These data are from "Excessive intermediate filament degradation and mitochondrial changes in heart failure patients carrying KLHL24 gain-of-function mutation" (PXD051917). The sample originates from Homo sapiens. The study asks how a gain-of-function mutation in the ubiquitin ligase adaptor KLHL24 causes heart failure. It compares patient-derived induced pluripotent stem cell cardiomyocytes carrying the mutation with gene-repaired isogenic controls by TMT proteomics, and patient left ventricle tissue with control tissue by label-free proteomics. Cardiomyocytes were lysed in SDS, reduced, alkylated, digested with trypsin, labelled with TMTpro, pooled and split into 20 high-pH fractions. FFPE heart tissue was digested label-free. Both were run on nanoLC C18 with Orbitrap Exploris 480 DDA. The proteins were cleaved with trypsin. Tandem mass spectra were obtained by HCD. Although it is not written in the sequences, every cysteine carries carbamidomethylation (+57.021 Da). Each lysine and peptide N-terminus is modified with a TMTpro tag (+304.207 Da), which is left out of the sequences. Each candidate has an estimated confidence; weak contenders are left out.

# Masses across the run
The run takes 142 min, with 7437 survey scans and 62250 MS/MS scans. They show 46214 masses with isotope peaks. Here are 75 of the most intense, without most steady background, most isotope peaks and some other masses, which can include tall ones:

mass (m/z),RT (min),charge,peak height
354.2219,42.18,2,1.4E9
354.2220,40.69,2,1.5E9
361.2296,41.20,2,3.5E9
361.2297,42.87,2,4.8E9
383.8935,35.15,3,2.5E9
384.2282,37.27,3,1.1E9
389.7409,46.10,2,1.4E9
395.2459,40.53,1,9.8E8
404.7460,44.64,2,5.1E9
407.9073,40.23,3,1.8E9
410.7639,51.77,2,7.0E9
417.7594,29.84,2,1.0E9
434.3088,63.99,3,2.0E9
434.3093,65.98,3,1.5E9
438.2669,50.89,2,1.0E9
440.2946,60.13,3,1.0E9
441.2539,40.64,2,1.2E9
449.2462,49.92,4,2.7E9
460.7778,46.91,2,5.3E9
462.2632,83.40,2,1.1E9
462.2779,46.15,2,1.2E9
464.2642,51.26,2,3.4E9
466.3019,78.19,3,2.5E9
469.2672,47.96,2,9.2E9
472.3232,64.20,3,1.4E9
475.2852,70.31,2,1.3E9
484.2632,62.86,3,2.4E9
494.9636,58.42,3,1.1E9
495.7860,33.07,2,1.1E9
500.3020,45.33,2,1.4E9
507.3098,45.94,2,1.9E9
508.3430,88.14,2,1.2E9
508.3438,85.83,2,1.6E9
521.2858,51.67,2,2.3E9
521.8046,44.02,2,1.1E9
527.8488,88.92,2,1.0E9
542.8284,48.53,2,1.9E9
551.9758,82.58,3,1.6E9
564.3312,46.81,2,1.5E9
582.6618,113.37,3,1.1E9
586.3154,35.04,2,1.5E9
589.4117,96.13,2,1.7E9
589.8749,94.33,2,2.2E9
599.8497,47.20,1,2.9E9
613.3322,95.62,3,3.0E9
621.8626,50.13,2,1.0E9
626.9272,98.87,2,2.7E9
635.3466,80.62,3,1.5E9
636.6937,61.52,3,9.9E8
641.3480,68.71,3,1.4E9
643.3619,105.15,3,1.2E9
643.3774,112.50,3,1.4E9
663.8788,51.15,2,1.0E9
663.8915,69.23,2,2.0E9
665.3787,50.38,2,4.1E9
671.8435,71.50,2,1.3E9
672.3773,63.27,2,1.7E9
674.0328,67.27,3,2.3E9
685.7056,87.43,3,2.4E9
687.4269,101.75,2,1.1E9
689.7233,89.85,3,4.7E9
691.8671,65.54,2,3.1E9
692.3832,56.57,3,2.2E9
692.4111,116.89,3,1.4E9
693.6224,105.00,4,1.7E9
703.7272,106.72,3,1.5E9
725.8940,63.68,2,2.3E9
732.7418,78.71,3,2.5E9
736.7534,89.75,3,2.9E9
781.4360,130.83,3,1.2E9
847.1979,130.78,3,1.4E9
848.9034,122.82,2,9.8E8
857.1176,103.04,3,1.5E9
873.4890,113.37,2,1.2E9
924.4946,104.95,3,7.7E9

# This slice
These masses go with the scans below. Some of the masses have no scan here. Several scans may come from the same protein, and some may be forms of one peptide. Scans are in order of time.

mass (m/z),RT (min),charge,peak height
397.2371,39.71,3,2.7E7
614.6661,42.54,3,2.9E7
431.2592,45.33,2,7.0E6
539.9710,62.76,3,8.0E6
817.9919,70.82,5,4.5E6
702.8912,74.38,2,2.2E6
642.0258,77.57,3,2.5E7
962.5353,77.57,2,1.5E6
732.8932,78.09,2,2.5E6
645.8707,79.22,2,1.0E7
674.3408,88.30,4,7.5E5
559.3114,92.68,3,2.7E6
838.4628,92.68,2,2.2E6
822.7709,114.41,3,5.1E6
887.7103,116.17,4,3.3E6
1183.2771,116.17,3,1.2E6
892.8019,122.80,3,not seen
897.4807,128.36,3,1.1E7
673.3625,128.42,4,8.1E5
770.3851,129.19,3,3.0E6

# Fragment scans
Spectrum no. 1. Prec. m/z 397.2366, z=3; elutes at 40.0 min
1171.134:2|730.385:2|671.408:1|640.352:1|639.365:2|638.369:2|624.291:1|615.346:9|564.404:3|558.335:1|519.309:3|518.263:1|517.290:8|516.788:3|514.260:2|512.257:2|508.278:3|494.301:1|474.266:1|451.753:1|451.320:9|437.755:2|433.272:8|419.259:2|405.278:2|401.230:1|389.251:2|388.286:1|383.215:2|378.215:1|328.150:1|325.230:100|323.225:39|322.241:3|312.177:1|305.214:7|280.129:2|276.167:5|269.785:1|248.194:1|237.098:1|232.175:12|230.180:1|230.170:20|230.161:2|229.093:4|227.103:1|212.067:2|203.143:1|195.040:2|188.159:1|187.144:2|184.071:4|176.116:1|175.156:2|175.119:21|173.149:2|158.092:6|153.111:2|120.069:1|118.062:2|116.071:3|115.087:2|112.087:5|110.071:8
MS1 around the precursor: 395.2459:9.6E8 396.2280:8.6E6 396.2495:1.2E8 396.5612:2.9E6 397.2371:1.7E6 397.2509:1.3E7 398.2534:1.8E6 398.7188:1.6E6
Annotation: 175.119 y1+ +R | 389.251 y3+ +TI | 615.346 y5+ +PE | 419.259 b1+ +N | 401.230 b4++ +RPE | 451.753 b5++ +T | 158.092 y1-NH3+ | 558.335 b2-NH3+ | 112.087 R-NH3 immonium | 305.214 whole tag
Peptide call: NRPETIR
P(correct): 0.75
Could also be: none found
Protein: Synemin (SYNM, O15061), if the peptide is right

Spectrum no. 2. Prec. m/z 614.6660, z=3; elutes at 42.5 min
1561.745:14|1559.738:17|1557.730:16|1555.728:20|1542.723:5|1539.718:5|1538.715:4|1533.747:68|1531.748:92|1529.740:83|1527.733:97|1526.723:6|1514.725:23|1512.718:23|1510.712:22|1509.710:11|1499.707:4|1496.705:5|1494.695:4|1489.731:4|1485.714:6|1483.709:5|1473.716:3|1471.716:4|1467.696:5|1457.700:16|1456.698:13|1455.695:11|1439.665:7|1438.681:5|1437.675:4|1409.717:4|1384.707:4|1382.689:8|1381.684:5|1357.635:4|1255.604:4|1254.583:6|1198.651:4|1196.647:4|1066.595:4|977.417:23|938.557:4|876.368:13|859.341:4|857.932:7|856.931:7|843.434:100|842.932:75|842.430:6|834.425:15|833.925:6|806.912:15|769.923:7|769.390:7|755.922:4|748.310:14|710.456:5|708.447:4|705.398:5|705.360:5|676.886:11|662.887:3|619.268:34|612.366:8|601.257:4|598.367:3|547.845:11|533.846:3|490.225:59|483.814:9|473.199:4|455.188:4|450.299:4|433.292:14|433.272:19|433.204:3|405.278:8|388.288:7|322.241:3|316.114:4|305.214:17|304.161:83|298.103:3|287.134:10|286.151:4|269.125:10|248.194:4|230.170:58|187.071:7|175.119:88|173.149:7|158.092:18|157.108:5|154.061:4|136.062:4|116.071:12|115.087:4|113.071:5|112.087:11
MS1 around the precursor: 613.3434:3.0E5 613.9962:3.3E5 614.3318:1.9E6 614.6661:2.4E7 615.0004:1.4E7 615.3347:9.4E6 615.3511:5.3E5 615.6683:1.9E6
Annotation: 175.119 y1+ +R | 304.161 y2+ +E | 433.204 y3+ +E | 490.225 y4+ +G | 619.268 y5+ +E | 748.310 y6+ +E | 876.368 y7+ +Q | 977.417 y8+ +T | 1409.717 y9+ +K | 705.360 y9++ | 433.272 b1+ +Q | 433.292 b2++ +K | 483.814 b3++ +T | 547.845 b4++ +Q | 612.366 b5++ +E | 676.886 b6++ +E | 705.398 b7++ +G | 769.923 b8++ +E | 157.108 y1-H2O+ | 158.092 y1-NH3+ | 286.151 y2-H2O+ | 287.134 y2-NH3+ | 473.199 y4-NH3+ | 601.257 y5-H2O+ | 859.341 y7-NH3+ | 405.278 a1+ | 298.103 internal EEG-H2O | 316.114 internal EEG | 112.087 R-NH3 immonium | 305.214 whole tag
Peptide call: QKTQEEGEER
P(correct): 0.99
Could also be: none found
Protein: Diablo IAP-binding mitochondrial protein (DIABLO, Q9NR28)

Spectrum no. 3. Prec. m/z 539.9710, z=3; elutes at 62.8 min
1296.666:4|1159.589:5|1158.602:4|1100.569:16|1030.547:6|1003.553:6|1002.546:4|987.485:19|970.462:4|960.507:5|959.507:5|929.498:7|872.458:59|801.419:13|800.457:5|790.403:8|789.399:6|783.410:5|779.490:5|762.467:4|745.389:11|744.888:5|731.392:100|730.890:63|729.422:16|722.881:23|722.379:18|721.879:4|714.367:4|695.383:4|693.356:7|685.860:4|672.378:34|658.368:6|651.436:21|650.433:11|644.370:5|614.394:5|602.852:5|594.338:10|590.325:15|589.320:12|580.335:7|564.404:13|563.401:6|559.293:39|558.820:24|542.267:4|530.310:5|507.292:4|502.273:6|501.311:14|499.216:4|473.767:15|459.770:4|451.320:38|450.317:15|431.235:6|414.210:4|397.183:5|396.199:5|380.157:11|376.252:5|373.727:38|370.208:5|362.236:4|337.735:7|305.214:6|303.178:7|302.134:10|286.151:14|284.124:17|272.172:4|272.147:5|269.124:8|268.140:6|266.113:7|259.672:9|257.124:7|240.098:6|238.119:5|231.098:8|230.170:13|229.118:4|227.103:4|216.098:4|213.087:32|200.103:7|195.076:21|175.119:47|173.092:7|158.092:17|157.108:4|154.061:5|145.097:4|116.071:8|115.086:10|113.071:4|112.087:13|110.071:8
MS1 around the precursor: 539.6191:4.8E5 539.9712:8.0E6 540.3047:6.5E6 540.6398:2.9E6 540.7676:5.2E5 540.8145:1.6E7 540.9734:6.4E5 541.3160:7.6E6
Annotation: 175.119 y1+ +R | 303.178 y2+ +Q | 431.235 y3+ +Q | 502.273 y4+ +A | 559.293 y5+ +G | 672.378 y6+ +L | 801.419 y7+ +E | 872.458 y8+ +A | 987.485 y9+ +D | 1100.569 y10+ +L | 362.236 b1+ +G | 259.672 b2++ +R | 373.727 b4++ +LD | 473.767 b6++ +AE | 530.310 b7++ +L | 558.820 b8++ +G | 594.338 b9++ +A | 658.368 b10++ +Q | 157.108 y1-H2O+ | 158.092 y1-NH3+ | 286.151 y2-NH3+ | 414.210 y3-NH3+ | 542.267 y5-NH3+ | 783.410 y7-H2O+ | 970.462 y9-NH3+ | 501.311 b2-NH3+ | 614.394 b3-NH3+ | 729.422 b4-NH3+ | 800.457 b5-NH3+ | 929.498 b6-NH3+ | 257.124 internal GAQ | 370.208 internal LGAQ | 112.087 R-NH3 immonium | 305.214 whole tag
Peptide call: GRLDAELGAQQR
P(correct): 0.99
Could also be: none found
Protein: Synemin (SYNM, O15061)

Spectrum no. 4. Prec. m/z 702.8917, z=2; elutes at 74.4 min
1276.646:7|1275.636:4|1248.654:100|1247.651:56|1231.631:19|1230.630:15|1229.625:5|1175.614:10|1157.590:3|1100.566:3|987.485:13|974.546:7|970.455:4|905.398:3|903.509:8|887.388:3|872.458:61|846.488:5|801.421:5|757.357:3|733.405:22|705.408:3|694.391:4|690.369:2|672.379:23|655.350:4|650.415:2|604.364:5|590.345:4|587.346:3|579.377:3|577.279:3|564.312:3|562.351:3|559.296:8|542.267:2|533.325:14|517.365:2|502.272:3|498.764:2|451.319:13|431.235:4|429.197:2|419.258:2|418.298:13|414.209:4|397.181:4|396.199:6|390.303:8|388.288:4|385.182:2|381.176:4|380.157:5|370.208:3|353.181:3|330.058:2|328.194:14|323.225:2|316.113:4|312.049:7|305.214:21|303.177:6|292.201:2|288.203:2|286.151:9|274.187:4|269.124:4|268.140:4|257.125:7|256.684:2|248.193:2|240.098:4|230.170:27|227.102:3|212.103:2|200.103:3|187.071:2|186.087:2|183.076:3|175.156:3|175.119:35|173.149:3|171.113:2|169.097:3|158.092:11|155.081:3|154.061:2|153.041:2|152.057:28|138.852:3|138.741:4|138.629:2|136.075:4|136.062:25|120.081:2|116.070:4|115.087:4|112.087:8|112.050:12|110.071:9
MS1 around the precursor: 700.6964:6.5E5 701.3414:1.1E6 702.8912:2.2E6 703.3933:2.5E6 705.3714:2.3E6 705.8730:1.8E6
Relative to scan 3, this peptide measures about 213.12 Da lighter. Shared peaks include scan 3's y2+, y3+, y4+, y5+, y6+, y7+, y8+ and y9+.
Annotation: 175.119 y1+ +R | 303.177 y2+ +Q | 431.235 y3+ +Q | 502.272 y4+ +A | 559.296 y5+ +G | 672.379 y6+ +L | 801.421 y7+ +E | 872.458 y8+ +A | 987.485 y9+ +D | 418.298 b1+ +L | 533.325 b2+ +D | 604.364 b3+ +A | 733.405 b4+ +E | 846.488 b5+ +L | 903.509 b6+ +G | 974.546 b7+ +A | 158.092 y1-NH3+ | 286.151 y2-NH3+ | 414.209 y3-NH3+ | 542.267 y5-NH3+ | 655.350 y6-NH3+ | 970.455 y9-NH3+ | 390.303 a1+ | 705.408 a4+ | 257.125 internal GAQ | 316.113 internal DAE | 370.208 internal LGAQ | 385.182 internal GAQQ | 429.197 internal DAEL | 112.087 R-NH3 immonium | 305.214 whole tag
Peptide call: LDAELGAQQR
P(correct): 0.99
Could also be: none found
Protein: Synemin (SYNM, O15061)

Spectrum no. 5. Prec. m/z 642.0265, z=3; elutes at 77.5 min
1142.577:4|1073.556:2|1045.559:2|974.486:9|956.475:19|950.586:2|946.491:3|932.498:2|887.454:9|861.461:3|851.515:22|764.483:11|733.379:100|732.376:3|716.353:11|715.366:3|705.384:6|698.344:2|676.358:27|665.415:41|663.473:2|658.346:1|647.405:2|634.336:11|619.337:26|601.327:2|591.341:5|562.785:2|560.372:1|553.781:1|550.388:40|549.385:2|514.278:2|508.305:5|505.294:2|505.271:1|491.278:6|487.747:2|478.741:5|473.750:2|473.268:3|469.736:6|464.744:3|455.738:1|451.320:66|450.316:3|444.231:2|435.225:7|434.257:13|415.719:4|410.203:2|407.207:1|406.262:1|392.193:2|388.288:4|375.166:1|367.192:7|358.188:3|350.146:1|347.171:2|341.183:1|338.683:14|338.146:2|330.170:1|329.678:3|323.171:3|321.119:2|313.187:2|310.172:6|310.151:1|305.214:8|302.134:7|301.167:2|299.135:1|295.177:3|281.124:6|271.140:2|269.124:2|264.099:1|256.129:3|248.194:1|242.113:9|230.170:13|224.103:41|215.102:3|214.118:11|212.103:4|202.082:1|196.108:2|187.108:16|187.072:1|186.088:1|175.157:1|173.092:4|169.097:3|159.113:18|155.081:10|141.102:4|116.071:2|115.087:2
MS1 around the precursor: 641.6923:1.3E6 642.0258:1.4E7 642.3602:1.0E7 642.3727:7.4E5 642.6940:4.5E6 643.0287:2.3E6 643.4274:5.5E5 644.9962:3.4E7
Annotation: 451.320 y1+ +K | 550.388 y2+ +V | 665.415 y3+ +D | 764.483 y4+ +V | 851.515 y5+ +S | 950.586 y6+ +V | 434.257 b1+ +E | 491.278 b2+ +G | 619.337 b3+ +Q | 676.358 b4+ +G | 733.379 b5+ +G | 887.454 b7+ +PG | 974.486 b8+ +S | 1073.556 b9+ +V | 647.405 y3-H2O+ | 473.268 b2-H2O+ | 601.327 b3-H2O+ | 658.346 b4-H2O+ | 715.366 b5-H2O+ | 716.353 b5-NH3+ | 956.475 b8-H2O+ | 1142.577 b10-H2O+ | 406.262 a1+ | 591.341 a3+ | 705.384 a5+ | 946.491 a8+ | 1045.559 a9+ | 155.081 internal GP | 159.113 internal SV-CO | 169.097 internal SV-H2O | 186.088 internal GQ | 187.108 internal SV | 212.103 internal GGP | 215.102 internal VD | 224.103 internal PGS-H2O | 242.113 internal PGS | 269.124 internal GGPG | 299.135 internal GPGS | 302.134 internal SVD | 341.183 internal PGSV | 305.214 whole tag
Peptide call: EGQGGPGSVSVDVK
P(correct): 0.99
Could also be: none found
Protein: Synemin (SYNM, O15061)

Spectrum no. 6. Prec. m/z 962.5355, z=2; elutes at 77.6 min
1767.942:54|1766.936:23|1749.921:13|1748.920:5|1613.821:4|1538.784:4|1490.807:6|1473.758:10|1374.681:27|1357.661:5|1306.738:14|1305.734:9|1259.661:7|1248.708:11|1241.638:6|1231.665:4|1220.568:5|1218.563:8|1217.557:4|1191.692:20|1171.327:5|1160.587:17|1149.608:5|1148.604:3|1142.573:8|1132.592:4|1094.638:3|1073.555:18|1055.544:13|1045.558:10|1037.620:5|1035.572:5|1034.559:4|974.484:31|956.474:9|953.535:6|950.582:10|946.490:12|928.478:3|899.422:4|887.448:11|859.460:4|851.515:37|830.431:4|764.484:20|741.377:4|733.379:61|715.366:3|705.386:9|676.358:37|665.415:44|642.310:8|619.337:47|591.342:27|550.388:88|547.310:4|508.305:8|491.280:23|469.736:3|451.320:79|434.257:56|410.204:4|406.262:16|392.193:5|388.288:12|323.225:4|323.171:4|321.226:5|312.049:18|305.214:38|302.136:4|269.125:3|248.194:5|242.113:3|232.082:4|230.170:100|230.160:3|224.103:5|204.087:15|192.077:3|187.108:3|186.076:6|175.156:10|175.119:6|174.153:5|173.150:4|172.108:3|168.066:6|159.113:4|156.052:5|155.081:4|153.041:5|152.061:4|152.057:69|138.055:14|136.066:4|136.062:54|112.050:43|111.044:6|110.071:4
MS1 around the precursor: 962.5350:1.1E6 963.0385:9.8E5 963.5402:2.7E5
Same neutral mass as scan 5, in a different charge state and at about the same time. Shared peaks include scan 5's b8+, b9+, y1+, y2+, y3+, y4+, y5+ and y6+.
Annotation: 451.320 y1+ +K | 550.388 y2+ +V | 665.415 y3+ +D | 764.484 y4+ +V | 851.515 y5+ +S | 950.582 y6+ +V | 1037.620 y7+ +S | 1094.638 y8+ +G | 1191.692 y9+ +P | 1248.708 y10+ +G | 1305.734 y11+ +G | 1490.807 y13+ +GQ | 434.257 b1+ +E | 491.280 b2+ +G | 619.337 b3+ +Q | 676.358 b4+ +G | 733.379 b5+ +G | 830.431 b6+ +P | 887.448 b7+ +G | 974.484 b8+ +S | 1073.555 b9+ +V | 1160.587 b10+ +S | 1259.661 b11+ +V | 1374.681 b12+ +D | 1473.758 b13+ +V | 715.366 b5-H2O+ | 956.474 b8-H2O+ | 1055.544 b9-H2O+ | 1142.573 b10-H2O+ | 1241.638 b11-H2O+ | 1357.661 b12-NH3+ | 406.262 a1+ | 591.342 a3+ | 705.386 a5+ | 859.460 a7+ | 946.490 a8+ | 1045.558 a9+ | 1132.592 a10+ | 1231.665 a11+ | 953.535 prec-H2O++ | 155.081 internal GP | 159.113 internal SV-CO | 187.108 internal SV | 224.103 internal PGS-H2O | 242.113 internal PGS | 269.125 internal GGPG | 302.136 internal SVD | 305.214 whole tag | 1306.738 y11+ 13C
Peptide call: EGQGGPGSVSVDVK
P(correct): 0.99
Could also be: none found
Protein: Synemin (SYNM, O15061)

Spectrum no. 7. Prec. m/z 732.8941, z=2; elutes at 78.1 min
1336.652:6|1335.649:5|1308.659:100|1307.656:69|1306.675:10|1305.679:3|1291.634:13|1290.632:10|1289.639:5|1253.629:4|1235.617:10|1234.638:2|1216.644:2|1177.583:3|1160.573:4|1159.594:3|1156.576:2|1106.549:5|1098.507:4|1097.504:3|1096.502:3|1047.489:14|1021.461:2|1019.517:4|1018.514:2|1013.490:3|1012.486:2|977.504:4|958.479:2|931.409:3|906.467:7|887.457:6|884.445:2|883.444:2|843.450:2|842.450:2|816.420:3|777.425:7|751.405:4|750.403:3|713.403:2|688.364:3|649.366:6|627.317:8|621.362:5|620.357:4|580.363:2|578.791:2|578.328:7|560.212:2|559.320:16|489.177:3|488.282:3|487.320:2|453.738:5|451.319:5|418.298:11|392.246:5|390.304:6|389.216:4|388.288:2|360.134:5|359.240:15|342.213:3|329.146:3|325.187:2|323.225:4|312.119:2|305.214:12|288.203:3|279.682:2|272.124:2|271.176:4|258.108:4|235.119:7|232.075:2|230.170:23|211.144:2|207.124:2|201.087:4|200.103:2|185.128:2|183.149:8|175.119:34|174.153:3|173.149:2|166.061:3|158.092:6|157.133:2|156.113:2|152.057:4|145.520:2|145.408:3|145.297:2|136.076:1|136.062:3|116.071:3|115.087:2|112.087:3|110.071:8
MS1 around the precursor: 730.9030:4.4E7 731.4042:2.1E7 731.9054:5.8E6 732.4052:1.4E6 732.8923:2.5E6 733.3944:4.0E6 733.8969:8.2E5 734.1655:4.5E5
Annotation: 175.119 y1+ +R | 288.203 y2+ +L | 359.240 y3+ +A | 488.282 y4+ +E | 559.320 y5+ +A | 688.364 y6+ +E | 816.420 y7+ +Q | 887.457 y8+ +A | 1047.489 y9+ +C | 418.298 b1+ +L | 578.328 b2+ +C | 649.366 b3+ +A | 777.425 b4+ +Q | 906.467 b5+ +E | 977.504 b6+ +A | 1106.549 b7+ +E | 1177.583 b8+ +A | 158.092 y1-NH3+ | 271.176 y2-NH3+ | 342.213 y3-NH3+ | 390.304 a1+ | 272.124 internal AEA | 329.146 internal AQE | 360.134 internal CAQ | 489.177 internal CAQE | 112.087 R-NH3 immonium | 305.214 whole tag
Peptide call: LCAQEAEALR
P(correct): 0.99
Could also be: none found
Protein: Synemin (SYNM, O15061)

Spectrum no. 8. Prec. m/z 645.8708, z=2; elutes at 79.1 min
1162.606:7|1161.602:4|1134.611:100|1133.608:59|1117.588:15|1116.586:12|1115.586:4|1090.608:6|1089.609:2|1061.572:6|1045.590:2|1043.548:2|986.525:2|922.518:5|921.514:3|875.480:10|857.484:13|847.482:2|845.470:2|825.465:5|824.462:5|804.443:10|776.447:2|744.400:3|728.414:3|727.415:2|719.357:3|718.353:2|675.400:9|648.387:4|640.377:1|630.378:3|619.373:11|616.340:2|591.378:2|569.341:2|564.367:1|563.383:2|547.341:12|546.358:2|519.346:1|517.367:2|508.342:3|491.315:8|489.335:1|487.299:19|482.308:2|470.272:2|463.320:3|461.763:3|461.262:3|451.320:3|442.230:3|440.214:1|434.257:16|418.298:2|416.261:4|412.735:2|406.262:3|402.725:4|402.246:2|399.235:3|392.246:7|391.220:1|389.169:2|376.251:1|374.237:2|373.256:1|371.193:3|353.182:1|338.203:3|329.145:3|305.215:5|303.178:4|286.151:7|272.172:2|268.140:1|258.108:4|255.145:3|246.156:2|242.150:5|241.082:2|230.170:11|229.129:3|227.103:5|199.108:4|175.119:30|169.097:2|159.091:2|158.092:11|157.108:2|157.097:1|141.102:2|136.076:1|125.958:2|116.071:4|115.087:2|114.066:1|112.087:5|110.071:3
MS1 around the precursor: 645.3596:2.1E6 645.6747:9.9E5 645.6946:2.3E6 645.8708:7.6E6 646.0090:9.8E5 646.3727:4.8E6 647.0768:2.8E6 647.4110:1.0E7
Annotation: 175.119 y1+ +R | 246.156 y2+ +A | 303.178 y3+ +G | 416.261 y4+ +L | 487.299 y5+ +A | 616.340 y6+ +E | 744.400 y7+ +Q | 857.484 y8+ +L | 434.257 b1+ +E | 547.341 b2+ +L | 675.400 b3+ +Q | 804.443 b4+ +E | 875.480 b5+ +A | 1045.590 b7+ +LG | 157.108 y1-H2O+ | 158.092 y1-NH3+ | 229.129 y2-NH3+ | 286.151 y3-NH3+ | 399.235 y4-NH3+ | 470.272 y5-NH3+ | 406.262 a1+ | 519.346 a2+ | 776.447 a4+ | 847.482 a5+ | 242.150 internal ALG | 329.145 internal QEA | 353.182 internal LQE-H2O | 371.193 internal LQE | 442.230 internal LQEA | 112.087 R-NH3 immonium | 305.215 whole tag
Peptide call: ELQEALGAR
P(correct): 0.99
Could also be: none found
Protein: Synemin (SYNM, O15061)

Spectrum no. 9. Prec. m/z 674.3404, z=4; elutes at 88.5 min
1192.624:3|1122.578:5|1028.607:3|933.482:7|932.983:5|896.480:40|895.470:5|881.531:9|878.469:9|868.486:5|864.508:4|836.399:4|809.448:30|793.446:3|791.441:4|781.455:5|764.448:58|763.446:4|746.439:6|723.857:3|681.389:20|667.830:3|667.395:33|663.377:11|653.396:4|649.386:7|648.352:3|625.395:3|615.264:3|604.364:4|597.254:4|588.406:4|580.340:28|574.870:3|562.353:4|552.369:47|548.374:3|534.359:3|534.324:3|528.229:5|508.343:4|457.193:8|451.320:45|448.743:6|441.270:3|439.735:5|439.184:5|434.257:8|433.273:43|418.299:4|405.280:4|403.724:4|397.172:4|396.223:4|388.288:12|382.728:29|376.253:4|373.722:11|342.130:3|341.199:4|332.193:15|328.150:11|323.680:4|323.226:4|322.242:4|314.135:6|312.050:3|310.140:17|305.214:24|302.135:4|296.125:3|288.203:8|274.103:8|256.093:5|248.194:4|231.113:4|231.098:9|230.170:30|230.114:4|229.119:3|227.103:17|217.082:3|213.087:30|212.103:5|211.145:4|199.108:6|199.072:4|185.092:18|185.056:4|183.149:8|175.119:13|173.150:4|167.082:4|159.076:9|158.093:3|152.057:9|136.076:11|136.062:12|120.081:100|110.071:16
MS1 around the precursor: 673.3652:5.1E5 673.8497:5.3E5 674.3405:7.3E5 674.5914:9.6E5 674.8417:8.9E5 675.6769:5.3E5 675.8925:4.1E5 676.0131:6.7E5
Annotation: 451.320 y1+ +K | 552.369 y2+ +T | 667.395 y3+ +D | 764.448 y4+ +P | 382.728 y4++ | 433.273 b1+ +Q | 580.340 b2+ +F | 681.389 b3+ +T | 809.448 b4+ +Q | 896.480 b5+ +S | 1122.578 b7+ +PE | 534.359 y2-H2O+ | 649.386 y3-H2O+ | 746.439 y4-H2O+ | 373.722 y4-H2O++ | 663.377 b3-H2O+ | 791.441 b4-H2O+ | 878.469 b5-H2O+ | 405.280 a1+ | 653.396 a3+ | 781.455 a4+ | 868.486 a5+ | 159.076 internal AS | 167.082 internal SP-H2O | 185.092 internal SP | 199.072 internal DT-H2O | 199.108 internal PE-CO | 212.103 internal TQ-H2O | 213.087 internal PD | 217.082 internal DT | 227.103 internal PE | 230.114 internal TQ | 231.098 internal ET | 256.093 internal SAD-H2O | 274.103 internal SAD | 296.125 internal SPE-H2O | 302.135 internal TEA | 310.140 internal PET-H2O | 314.135 internal SPE | 328.150 internal PET | 457.193 internal PETE | 528.229 internal PETEA | 615.264 internal PETEAS | 120.081 F immonium | 305.214 whole tag
Peptide call: QFTQSPETEASADSFPDTK
P(correct): 0.99
Could also be: none found
Protein: Synemin (SYNM, O15061)

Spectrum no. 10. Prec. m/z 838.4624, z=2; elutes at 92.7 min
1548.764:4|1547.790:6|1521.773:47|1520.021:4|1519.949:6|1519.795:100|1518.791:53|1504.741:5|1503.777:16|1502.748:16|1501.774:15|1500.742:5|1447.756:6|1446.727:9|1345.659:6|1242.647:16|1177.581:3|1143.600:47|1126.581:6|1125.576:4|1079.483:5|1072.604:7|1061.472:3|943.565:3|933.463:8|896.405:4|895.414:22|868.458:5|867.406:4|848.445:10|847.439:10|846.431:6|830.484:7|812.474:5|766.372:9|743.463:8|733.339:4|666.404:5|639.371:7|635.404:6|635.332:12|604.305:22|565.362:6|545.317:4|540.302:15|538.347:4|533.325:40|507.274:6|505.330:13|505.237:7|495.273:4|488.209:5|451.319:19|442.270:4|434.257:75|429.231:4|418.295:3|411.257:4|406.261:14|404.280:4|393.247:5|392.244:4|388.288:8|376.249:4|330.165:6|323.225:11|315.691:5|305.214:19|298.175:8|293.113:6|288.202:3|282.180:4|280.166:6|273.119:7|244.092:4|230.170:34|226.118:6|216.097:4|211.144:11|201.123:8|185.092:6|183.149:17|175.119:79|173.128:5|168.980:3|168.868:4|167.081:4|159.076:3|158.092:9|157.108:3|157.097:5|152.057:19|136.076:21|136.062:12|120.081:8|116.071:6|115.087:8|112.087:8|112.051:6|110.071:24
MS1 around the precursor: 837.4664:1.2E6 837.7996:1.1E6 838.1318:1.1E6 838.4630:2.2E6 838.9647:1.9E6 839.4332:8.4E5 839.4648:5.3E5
Annotation: 175.119 y1+ +R | 505.237 y4+ +SQD | 604.305 y5+ +V | 846.431 y7+ +LE | 933.463 y8+ +S | 1143.600 y10+ +PI | 434.257 b1+ +E | 533.325 b2+ +V | 743.463 b4+ +PI | 157.108 y1-H2O+ | 158.092 y1-NH3+ | 273.119 y2-NH3+ | 488.209 y4-NH3+ | 1126.581 y10-NH3+ | 406.261 a1+ | 505.330 a2+ | 280.166 internal PIS-H2O | 298.175 internal PIS | 330.165 internal SLE | 411.257 internal PISL | 429.231 internal SLEV | 540.302 internal PISLE | 639.371 internal PISLEV | 112.087 R-NH3 immonium | 305.214 whole tag
Peptide call: EVPISLEVSQDR
P(correct): 0.99
Could also be: none found
Protein: Synemin (SYNM, O15061)

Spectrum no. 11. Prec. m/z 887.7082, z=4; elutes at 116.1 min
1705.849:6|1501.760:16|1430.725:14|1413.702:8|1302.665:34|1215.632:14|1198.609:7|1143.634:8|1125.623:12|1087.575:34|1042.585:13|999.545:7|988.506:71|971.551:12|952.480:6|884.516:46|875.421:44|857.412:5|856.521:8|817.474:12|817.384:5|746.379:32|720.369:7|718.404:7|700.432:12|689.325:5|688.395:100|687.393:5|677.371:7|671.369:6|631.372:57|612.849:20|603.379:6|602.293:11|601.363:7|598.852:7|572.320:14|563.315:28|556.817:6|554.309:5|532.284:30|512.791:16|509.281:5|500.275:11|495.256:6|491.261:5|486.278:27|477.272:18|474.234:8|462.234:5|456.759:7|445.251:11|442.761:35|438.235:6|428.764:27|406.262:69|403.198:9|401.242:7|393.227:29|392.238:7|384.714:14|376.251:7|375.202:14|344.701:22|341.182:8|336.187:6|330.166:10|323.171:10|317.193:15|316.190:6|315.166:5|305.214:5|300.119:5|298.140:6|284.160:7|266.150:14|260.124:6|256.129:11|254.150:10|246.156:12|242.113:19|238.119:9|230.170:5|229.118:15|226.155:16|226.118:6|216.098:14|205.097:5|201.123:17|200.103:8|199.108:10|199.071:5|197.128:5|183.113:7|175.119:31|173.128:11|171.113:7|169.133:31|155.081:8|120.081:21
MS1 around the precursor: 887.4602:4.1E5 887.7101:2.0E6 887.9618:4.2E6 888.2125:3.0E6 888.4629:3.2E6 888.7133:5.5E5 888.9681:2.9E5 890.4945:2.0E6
Annotation: 175.119 y1+ +R | 246.156 y2+ +A | 317.193 y3+ +A | 445.251 y4+ +Q | 532.284 y5+ +S | 746.379 y7+ +DV | 875.421 y8+ +E | 988.506 y9+ +L | 1087.575 y10+ +V | 1215.632 y11+ +Q | 1302.665 y12+ +S | 1430.725 y13+ +Q | 1501.760 y14+ +A | 1705.849 y16+ +GF | 952.480 y18++ +PT | 406.262 b1+ +T | 631.372 b3+ +PQ | 688.395 b4+ +G | 884.516 b6+ +PV | 971.551 b7+ +S | 1042.585 b8+ +A | 1143.634 b9+ +T | 857.412 y8-H2O+ | 1198.609 y11-NH3+ | 1413.702 y13-NH3+ | 671.369 b4-NH3+ | 1125.623 b9-H2O+ | 603.379 a3+ | 856.521 a6+ | 155.081 internal GP | 169.133 internal PV-CO | 171.113 internal PT-CO | 173.128 internal TV-CO | 183.113 internal TV-H2O | 197.128 internal PV | 199.108 internal PT | 200.103 internal AQ | 201.123 internal TV | 205.097 internal GF | 216.098 internal QS | 226.118 internal PQ | 229.118 internal VE | 238.119 internal PTG-H2O | 242.113 internal SAT-H2O | 254.150 internal GPV | 256.129 internal PTG | 260.124 internal SAT | 266.150 internal PVS-H2O | 284.160 internal PVS | 315.166 internal SQV | 330.166 internal TVE | 341.182 internal GPVS | 403.198 internal PTGF | 474.234 internal PTGFA | 602.293 internal PTGFAQ | 120.081 F immonium | 305.214 whole tag
Peptide call: TPQGPVSATVEVSSPTGFAQSQVLEDVSQAAR
P(correct): 0.99
Could also be: none found
Protein: Synemin (SYNM, O15061)

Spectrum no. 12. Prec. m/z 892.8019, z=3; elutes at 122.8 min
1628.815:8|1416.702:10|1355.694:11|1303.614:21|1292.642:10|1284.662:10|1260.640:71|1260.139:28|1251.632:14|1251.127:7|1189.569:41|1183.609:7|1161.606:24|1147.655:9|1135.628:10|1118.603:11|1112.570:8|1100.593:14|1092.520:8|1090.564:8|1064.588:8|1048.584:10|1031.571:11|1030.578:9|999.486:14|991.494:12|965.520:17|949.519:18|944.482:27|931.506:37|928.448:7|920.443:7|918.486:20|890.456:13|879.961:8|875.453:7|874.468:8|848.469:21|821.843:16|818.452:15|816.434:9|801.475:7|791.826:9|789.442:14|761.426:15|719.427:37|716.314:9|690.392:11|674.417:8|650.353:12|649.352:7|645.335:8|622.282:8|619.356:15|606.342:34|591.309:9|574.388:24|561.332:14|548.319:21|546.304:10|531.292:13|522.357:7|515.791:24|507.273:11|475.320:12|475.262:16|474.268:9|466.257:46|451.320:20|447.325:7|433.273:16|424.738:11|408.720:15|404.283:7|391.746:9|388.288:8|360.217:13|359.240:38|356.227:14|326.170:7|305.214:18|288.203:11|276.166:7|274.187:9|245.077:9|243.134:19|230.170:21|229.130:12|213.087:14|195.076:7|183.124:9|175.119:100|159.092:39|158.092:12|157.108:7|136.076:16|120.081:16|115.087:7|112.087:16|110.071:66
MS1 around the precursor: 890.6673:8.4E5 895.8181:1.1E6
Annotation: 175.119 y1+ +R | 288.203 y2+ +L | 359.240 y3+ +A | 474.268 y4+ +D | 816.434 y7+ +GER | 408.720 y7++ | 879.961 y16++ | 944.482 y17++ +E | 433.273 b1+ +Q | 561.332 b2+ +Q | 674.417 b3+ +L | 789.442 b4+ +D | 918.486 b5+ +E | 1031.571 b6+ +L | 1118.603 b7+ +S | 157.108 y1-H2O+ | 158.092 y1-NH3+ | 928.448 y8-NH3+ | 999.486 y9-NH3+ | 1112.570 y10-NH3+ | 1183.609 y11-NH3+ | 1284.662 y12-NH3+ | 1355.694 y13-NH3+ | 1628.815 y15-NH3+ | 1100.593 b7-H2O+ | 112.087 R-NH3 immonium | 159.092 W immonium | 305.214 whole tag
Peptide call: QQLDELSWATALAEGERDALR
P(correct): 0.99
Could also be: none found
Protein: Synemin (SYNM, O15061)
Looks chimeric with: SDVLETVVLINPSDEAVSTEVR [z=3] - 274.187 y2+ | 507.273 b2+ | 591.309 y5+ | 606.342 b3+ | 719.427 b4+ | 848.469 b5+ | 890.456 y8+ | 949.519 b6+ | 1048.584 b7+ | 1092.520 y10+ | 1147.655 b8+ | 1189.569 y11+ | 1303.614 y12+ | 1416.702 y13+

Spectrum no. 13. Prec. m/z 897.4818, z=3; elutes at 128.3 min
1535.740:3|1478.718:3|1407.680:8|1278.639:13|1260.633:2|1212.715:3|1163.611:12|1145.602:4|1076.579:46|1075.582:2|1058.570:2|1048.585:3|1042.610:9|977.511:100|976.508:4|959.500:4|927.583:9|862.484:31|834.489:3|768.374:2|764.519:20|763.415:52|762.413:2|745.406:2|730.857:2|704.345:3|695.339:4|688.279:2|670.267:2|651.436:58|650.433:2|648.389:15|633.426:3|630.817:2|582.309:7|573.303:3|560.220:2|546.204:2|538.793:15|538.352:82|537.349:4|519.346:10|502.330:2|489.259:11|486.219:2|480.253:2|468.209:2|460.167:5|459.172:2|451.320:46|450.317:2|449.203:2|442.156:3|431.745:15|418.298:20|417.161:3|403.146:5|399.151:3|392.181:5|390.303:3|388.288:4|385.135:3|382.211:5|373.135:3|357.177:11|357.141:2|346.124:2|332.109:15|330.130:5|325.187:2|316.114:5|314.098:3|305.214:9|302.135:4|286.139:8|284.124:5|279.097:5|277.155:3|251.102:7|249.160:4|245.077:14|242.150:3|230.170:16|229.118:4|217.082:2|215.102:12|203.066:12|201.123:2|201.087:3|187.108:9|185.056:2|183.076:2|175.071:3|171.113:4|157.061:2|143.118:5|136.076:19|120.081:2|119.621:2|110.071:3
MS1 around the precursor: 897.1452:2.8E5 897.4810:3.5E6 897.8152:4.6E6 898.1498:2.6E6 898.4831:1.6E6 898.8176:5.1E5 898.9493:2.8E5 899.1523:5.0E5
Annotation: 451.320 y1+ +K | 538.352 y2+ +S | 651.436 y3+ +L | 764.519 y4+ +L | 927.583 y5+ +Y | 1042.610 y6+ +D | 1212.715 y8+ +GL | 418.298 b1+ +L | 519.346 b2+ +T | 648.389 b3+ +E | 763.415 b4+ +D | 862.484 b5+ +V | 977.511 b6+ +D | 1076.579 b7+ +V | 1163.611 b8+ +S | 1278.639 b9+ +D | 1407.680 b10+ +E | 1478.718 b11+ +A | 1535.740 b12+ +G | 633.426 y3-H2O+ | 745.406 b4-H2O+ | 959.500 b6-H2O+ | 1058.570 b7-H2O+ | 1145.602 b8-H2O+ | 1260.633 b9-H2O+ | 390.303 a1+ | 834.489 a5+ | 1048.585 a7+ | 143.118 internal GL-CO | 171.113 internal GL | 175.071 internal SD-CO | 183.076 internal EA-H2O | 185.056 internal SD-H2O | 187.108 internal VS | 201.087 internal EA | 201.123 internal LS | 203.066 internal SD | 215.102 internal DV | 217.082 internal ED-CO | 229.118 internal LD | 242.150 internal AGL | 245.077 internal ED | 249.160 internal YL-CO | 251.102 internal DY-CO | 277.155 internal YL | 279.097 internal DY | 284.124 internal DVS-H2O | 286.139 internal GLD | 302.135 internal DVS | 314.098 internal SDE-H2O | 316.114 internal DEA | 330.130 internal DVD | 332.109 internal SDE | 346.124 internal TED | 357.177 internal AGLD | 373.135 internal DEAG | 392.181 internal LDY | 403.146 internal SDEA | 417.161 internal DVSD | 449.203 internal GLDY | 459.172 internal EDVD | 136.076 Y immonium | 305.214 whole tag
Peptide call: LTEDVDVSDEAGLDYLLSK
P(correct): 0.99
Could also be: none found
Protein: Synemin (SYNM, O15061)

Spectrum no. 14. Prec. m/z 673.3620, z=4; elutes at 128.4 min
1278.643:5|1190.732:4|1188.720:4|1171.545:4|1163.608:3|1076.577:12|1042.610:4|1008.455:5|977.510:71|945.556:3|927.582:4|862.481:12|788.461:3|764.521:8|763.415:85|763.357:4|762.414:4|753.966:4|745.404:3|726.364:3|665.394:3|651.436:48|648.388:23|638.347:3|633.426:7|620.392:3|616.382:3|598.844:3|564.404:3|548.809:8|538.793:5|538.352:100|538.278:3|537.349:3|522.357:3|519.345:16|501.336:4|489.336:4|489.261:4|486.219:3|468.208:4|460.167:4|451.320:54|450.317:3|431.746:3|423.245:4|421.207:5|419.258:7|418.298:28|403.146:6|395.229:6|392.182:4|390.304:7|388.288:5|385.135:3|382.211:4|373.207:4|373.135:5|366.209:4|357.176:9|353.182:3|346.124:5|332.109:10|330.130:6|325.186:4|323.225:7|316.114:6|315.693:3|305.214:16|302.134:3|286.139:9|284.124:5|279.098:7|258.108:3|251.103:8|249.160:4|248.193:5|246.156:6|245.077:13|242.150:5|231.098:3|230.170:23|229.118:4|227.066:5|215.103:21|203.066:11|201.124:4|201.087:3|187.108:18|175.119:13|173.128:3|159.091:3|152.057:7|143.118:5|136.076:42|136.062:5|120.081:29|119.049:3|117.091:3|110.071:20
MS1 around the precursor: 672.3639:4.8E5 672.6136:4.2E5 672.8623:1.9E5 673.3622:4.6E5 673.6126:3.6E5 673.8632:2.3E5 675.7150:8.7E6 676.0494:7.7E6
Same neutral mass as scan 13, in a different charge state and at about the same time. The peaks in common include scan 13's b8+, b9+, y1+, y2+, y3+, y4+, y5+ and y6+.
Annotation: 451.320 y1+ +K | 538.352 y2+ +S | 651.436 y3+ +L | 764.521 y4+ +L | 927.582 y5+ +Y | 1042.610 y6+ +D | 418.298 b1+ +L | 519.345 b2+ +T | 648.388 b3+ +E | 763.415 b4+ +D | 862.481 b5+ +V | 977.510 b6+ +D | 1076.577 b7+ +V | 1163.608 b8+ +S | 1278.643 b9+ +D | 633.426 y3-H2O+ | 501.336 b2-H2O+ | 745.404 b4-H2O+ | 390.304 a1+ | 620.392 a3+ | 173.128 internal LS-CO | 187.108 internal VS | 201.087 internal EA | 201.124 internal LS | 203.066 internal SD | 215.103 internal DV | 227.066 internal ED-H2O | 229.118 internal LD | 231.098 internal TE | 242.150 internal AGL | 245.077 internal ED | 251.103 internal DY-CO | 258.108 internal EAG | 279.098 internal DY | 284.124 internal DVS-H2O | 286.139 internal GLD | 302.134 internal DVS | 316.114 internal DEA | 330.130 internal DVD | 332.109 internal SDE | 346.124 internal TED | 357.176 internal AGLD | 373.135 internal DEAG | 392.182 internal LDY | 403.146 internal SDEA | 136.076 Y immonium | 305.214 whole tag
Peptide call: LTEDVDVSDEAGLDYLLSK
P(correct): 0.99
Could also be: none found
Protein: Synemin (SYNM, O15061)

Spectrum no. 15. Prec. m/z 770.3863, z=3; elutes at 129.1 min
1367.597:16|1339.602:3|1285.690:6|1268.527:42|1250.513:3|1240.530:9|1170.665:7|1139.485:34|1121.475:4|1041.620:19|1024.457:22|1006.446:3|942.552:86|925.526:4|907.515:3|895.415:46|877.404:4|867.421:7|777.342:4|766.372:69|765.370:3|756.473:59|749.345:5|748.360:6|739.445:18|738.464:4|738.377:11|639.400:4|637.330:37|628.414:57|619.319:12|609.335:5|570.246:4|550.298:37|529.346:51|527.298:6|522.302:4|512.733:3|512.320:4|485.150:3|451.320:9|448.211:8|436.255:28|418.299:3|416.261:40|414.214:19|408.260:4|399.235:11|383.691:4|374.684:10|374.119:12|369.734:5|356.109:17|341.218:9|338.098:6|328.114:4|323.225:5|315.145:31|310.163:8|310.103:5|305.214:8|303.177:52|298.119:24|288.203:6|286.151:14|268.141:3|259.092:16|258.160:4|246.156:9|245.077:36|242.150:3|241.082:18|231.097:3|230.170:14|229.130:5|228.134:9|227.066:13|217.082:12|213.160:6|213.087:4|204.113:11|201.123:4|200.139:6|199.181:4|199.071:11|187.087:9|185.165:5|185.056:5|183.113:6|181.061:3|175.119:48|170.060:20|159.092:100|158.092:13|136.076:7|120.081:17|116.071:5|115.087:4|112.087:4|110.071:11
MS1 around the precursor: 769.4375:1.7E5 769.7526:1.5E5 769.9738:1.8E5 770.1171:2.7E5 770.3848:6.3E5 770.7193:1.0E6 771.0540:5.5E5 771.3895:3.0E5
Annotation: 175.119 y1+ +R | 246.156 y2+ +A | 303.177 y3+ +G | 416.261 y4+ +I | 529.346 y5+ +I | 628.414 y6+ +V | 756.473 y7+ +Q | 942.552 y8+ +W | 1041.620 y9+ +V | 1170.665 y10+ +E | 1285.690 y11+ +D | 436.255 b1+ +M | 550.298 b2+ +N | 637.330 b3+ +S | 766.372 b4+ +E | 895.415 b5+ +E | 1024.457 b6+ +E | 1139.485 b7+ +D | 1268.527 b8+ +E | 1367.597 b9+ +V | 158.092 y1-NH3+ | 229.130 y2-NH3+ | 286.151 y3-NH3+ | 399.235 y4-NH3+ | 512.320 y5-NH3+ | 739.445 y7-NH3+ | 925.526 y8-NH3+ | 619.319 b3-H2O+ | 748.360 b4-H2O+ | 749.345 b4-NH3+ | 877.404 b5-H2O+ | 1006.446 b6-H2O+ | 1121.475 b7-H2O+ | 1250.513 b8-H2O+ | 408.260 a1+ | 522.302 a2+ | 609.335 a3+ | 738.377 a4+ | 867.421 a5+ | 1240.530 a8+ | 1339.602 a9+ | 185.165 internal VI-CO | 199.071 internal SE-H2O | 200.139 internal QV-CO | 213.160 internal VI | 217.082 internal SE | 227.066 internal ED-H2O | 228.134 internal QV | 231.097 internal EE-CO | 241.082 internal EE-H2O | 242.150 internal IGA | 245.077 internal ED | 259.092 internal EE | 315.145 internal WQ | 341.218 internal QVI | 356.109 internal EED-H2O | 374.119 internal EED | 414.214 internal VWQ | 527.298 internal WQVI | 112.087 R-NH3 immonium | 159.092 W immonium | 305.214 whole tag
Peptide call: MNSEEEDEVWQVIIGAR
P(correct): 0.99
Could also be: none found
Protein: Diablo IAP-binding mitochondrial protein (DIABLO, Q9NR28)

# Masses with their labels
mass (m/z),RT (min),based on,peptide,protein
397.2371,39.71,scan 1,NRPETIR (uncertain),"SYNM, if the peptide is right"
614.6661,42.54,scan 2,QKTQEEGEER,DIABLO
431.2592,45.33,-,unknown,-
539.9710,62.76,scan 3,GRLDAELGAQQR,SYNM
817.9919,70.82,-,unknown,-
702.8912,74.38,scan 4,LDAELGAQQR,SYNM
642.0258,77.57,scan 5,EGQGGPGSVSVDVK,SYNM
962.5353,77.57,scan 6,EGQGGPGSVSVDVK,SYNM
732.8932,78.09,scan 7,LCAQEAEALR,SYNM
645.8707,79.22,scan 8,ELQEALGAR,SYNM
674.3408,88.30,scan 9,QFTQSPETEASADSFPDTK,SYNM
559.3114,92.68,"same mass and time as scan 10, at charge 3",EVPISLEVSQDR,SYNM
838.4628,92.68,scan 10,EVPISLEVSQDR,SYNM
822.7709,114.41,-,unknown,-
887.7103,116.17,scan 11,TPQGPVSATVEVSSPTGFAQSQVLEDVSQAAR,SYNM
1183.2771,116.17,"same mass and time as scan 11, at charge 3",TPQGPVSATVEVSSPTGFAQSQVLEDVSQAAR,SYNM
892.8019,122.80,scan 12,QQLDELSWATALAEGERDALR,SYNM
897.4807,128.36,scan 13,LTEDVDVSDEAGLDYLLSK,SYNM
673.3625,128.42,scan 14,LTEDVDVSDEAGLDYLLSK,SYNM
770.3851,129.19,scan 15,MNSEEEDEVWQVIIGAR,DIABLO

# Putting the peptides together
- Scans 2 and 15: 2 peptides of Diablo IAP-binding mitochondrial protein (DIABLO, Q9NR28). These scans cover residues 124-140 and 218-227 of its 239 residues.
- Scans 3, 4, 5, 6, 7, 8, 9, 10, 11, 12, 13 and 14: 10 peptides of Synemin (SYNM, O15061). These scans cover residues 69-89, 107-127, 229-238, 576-587, 649-667, 692-710, 974-987 and 1094-1125 of its 1565 residues. Scan 1 may belong here too.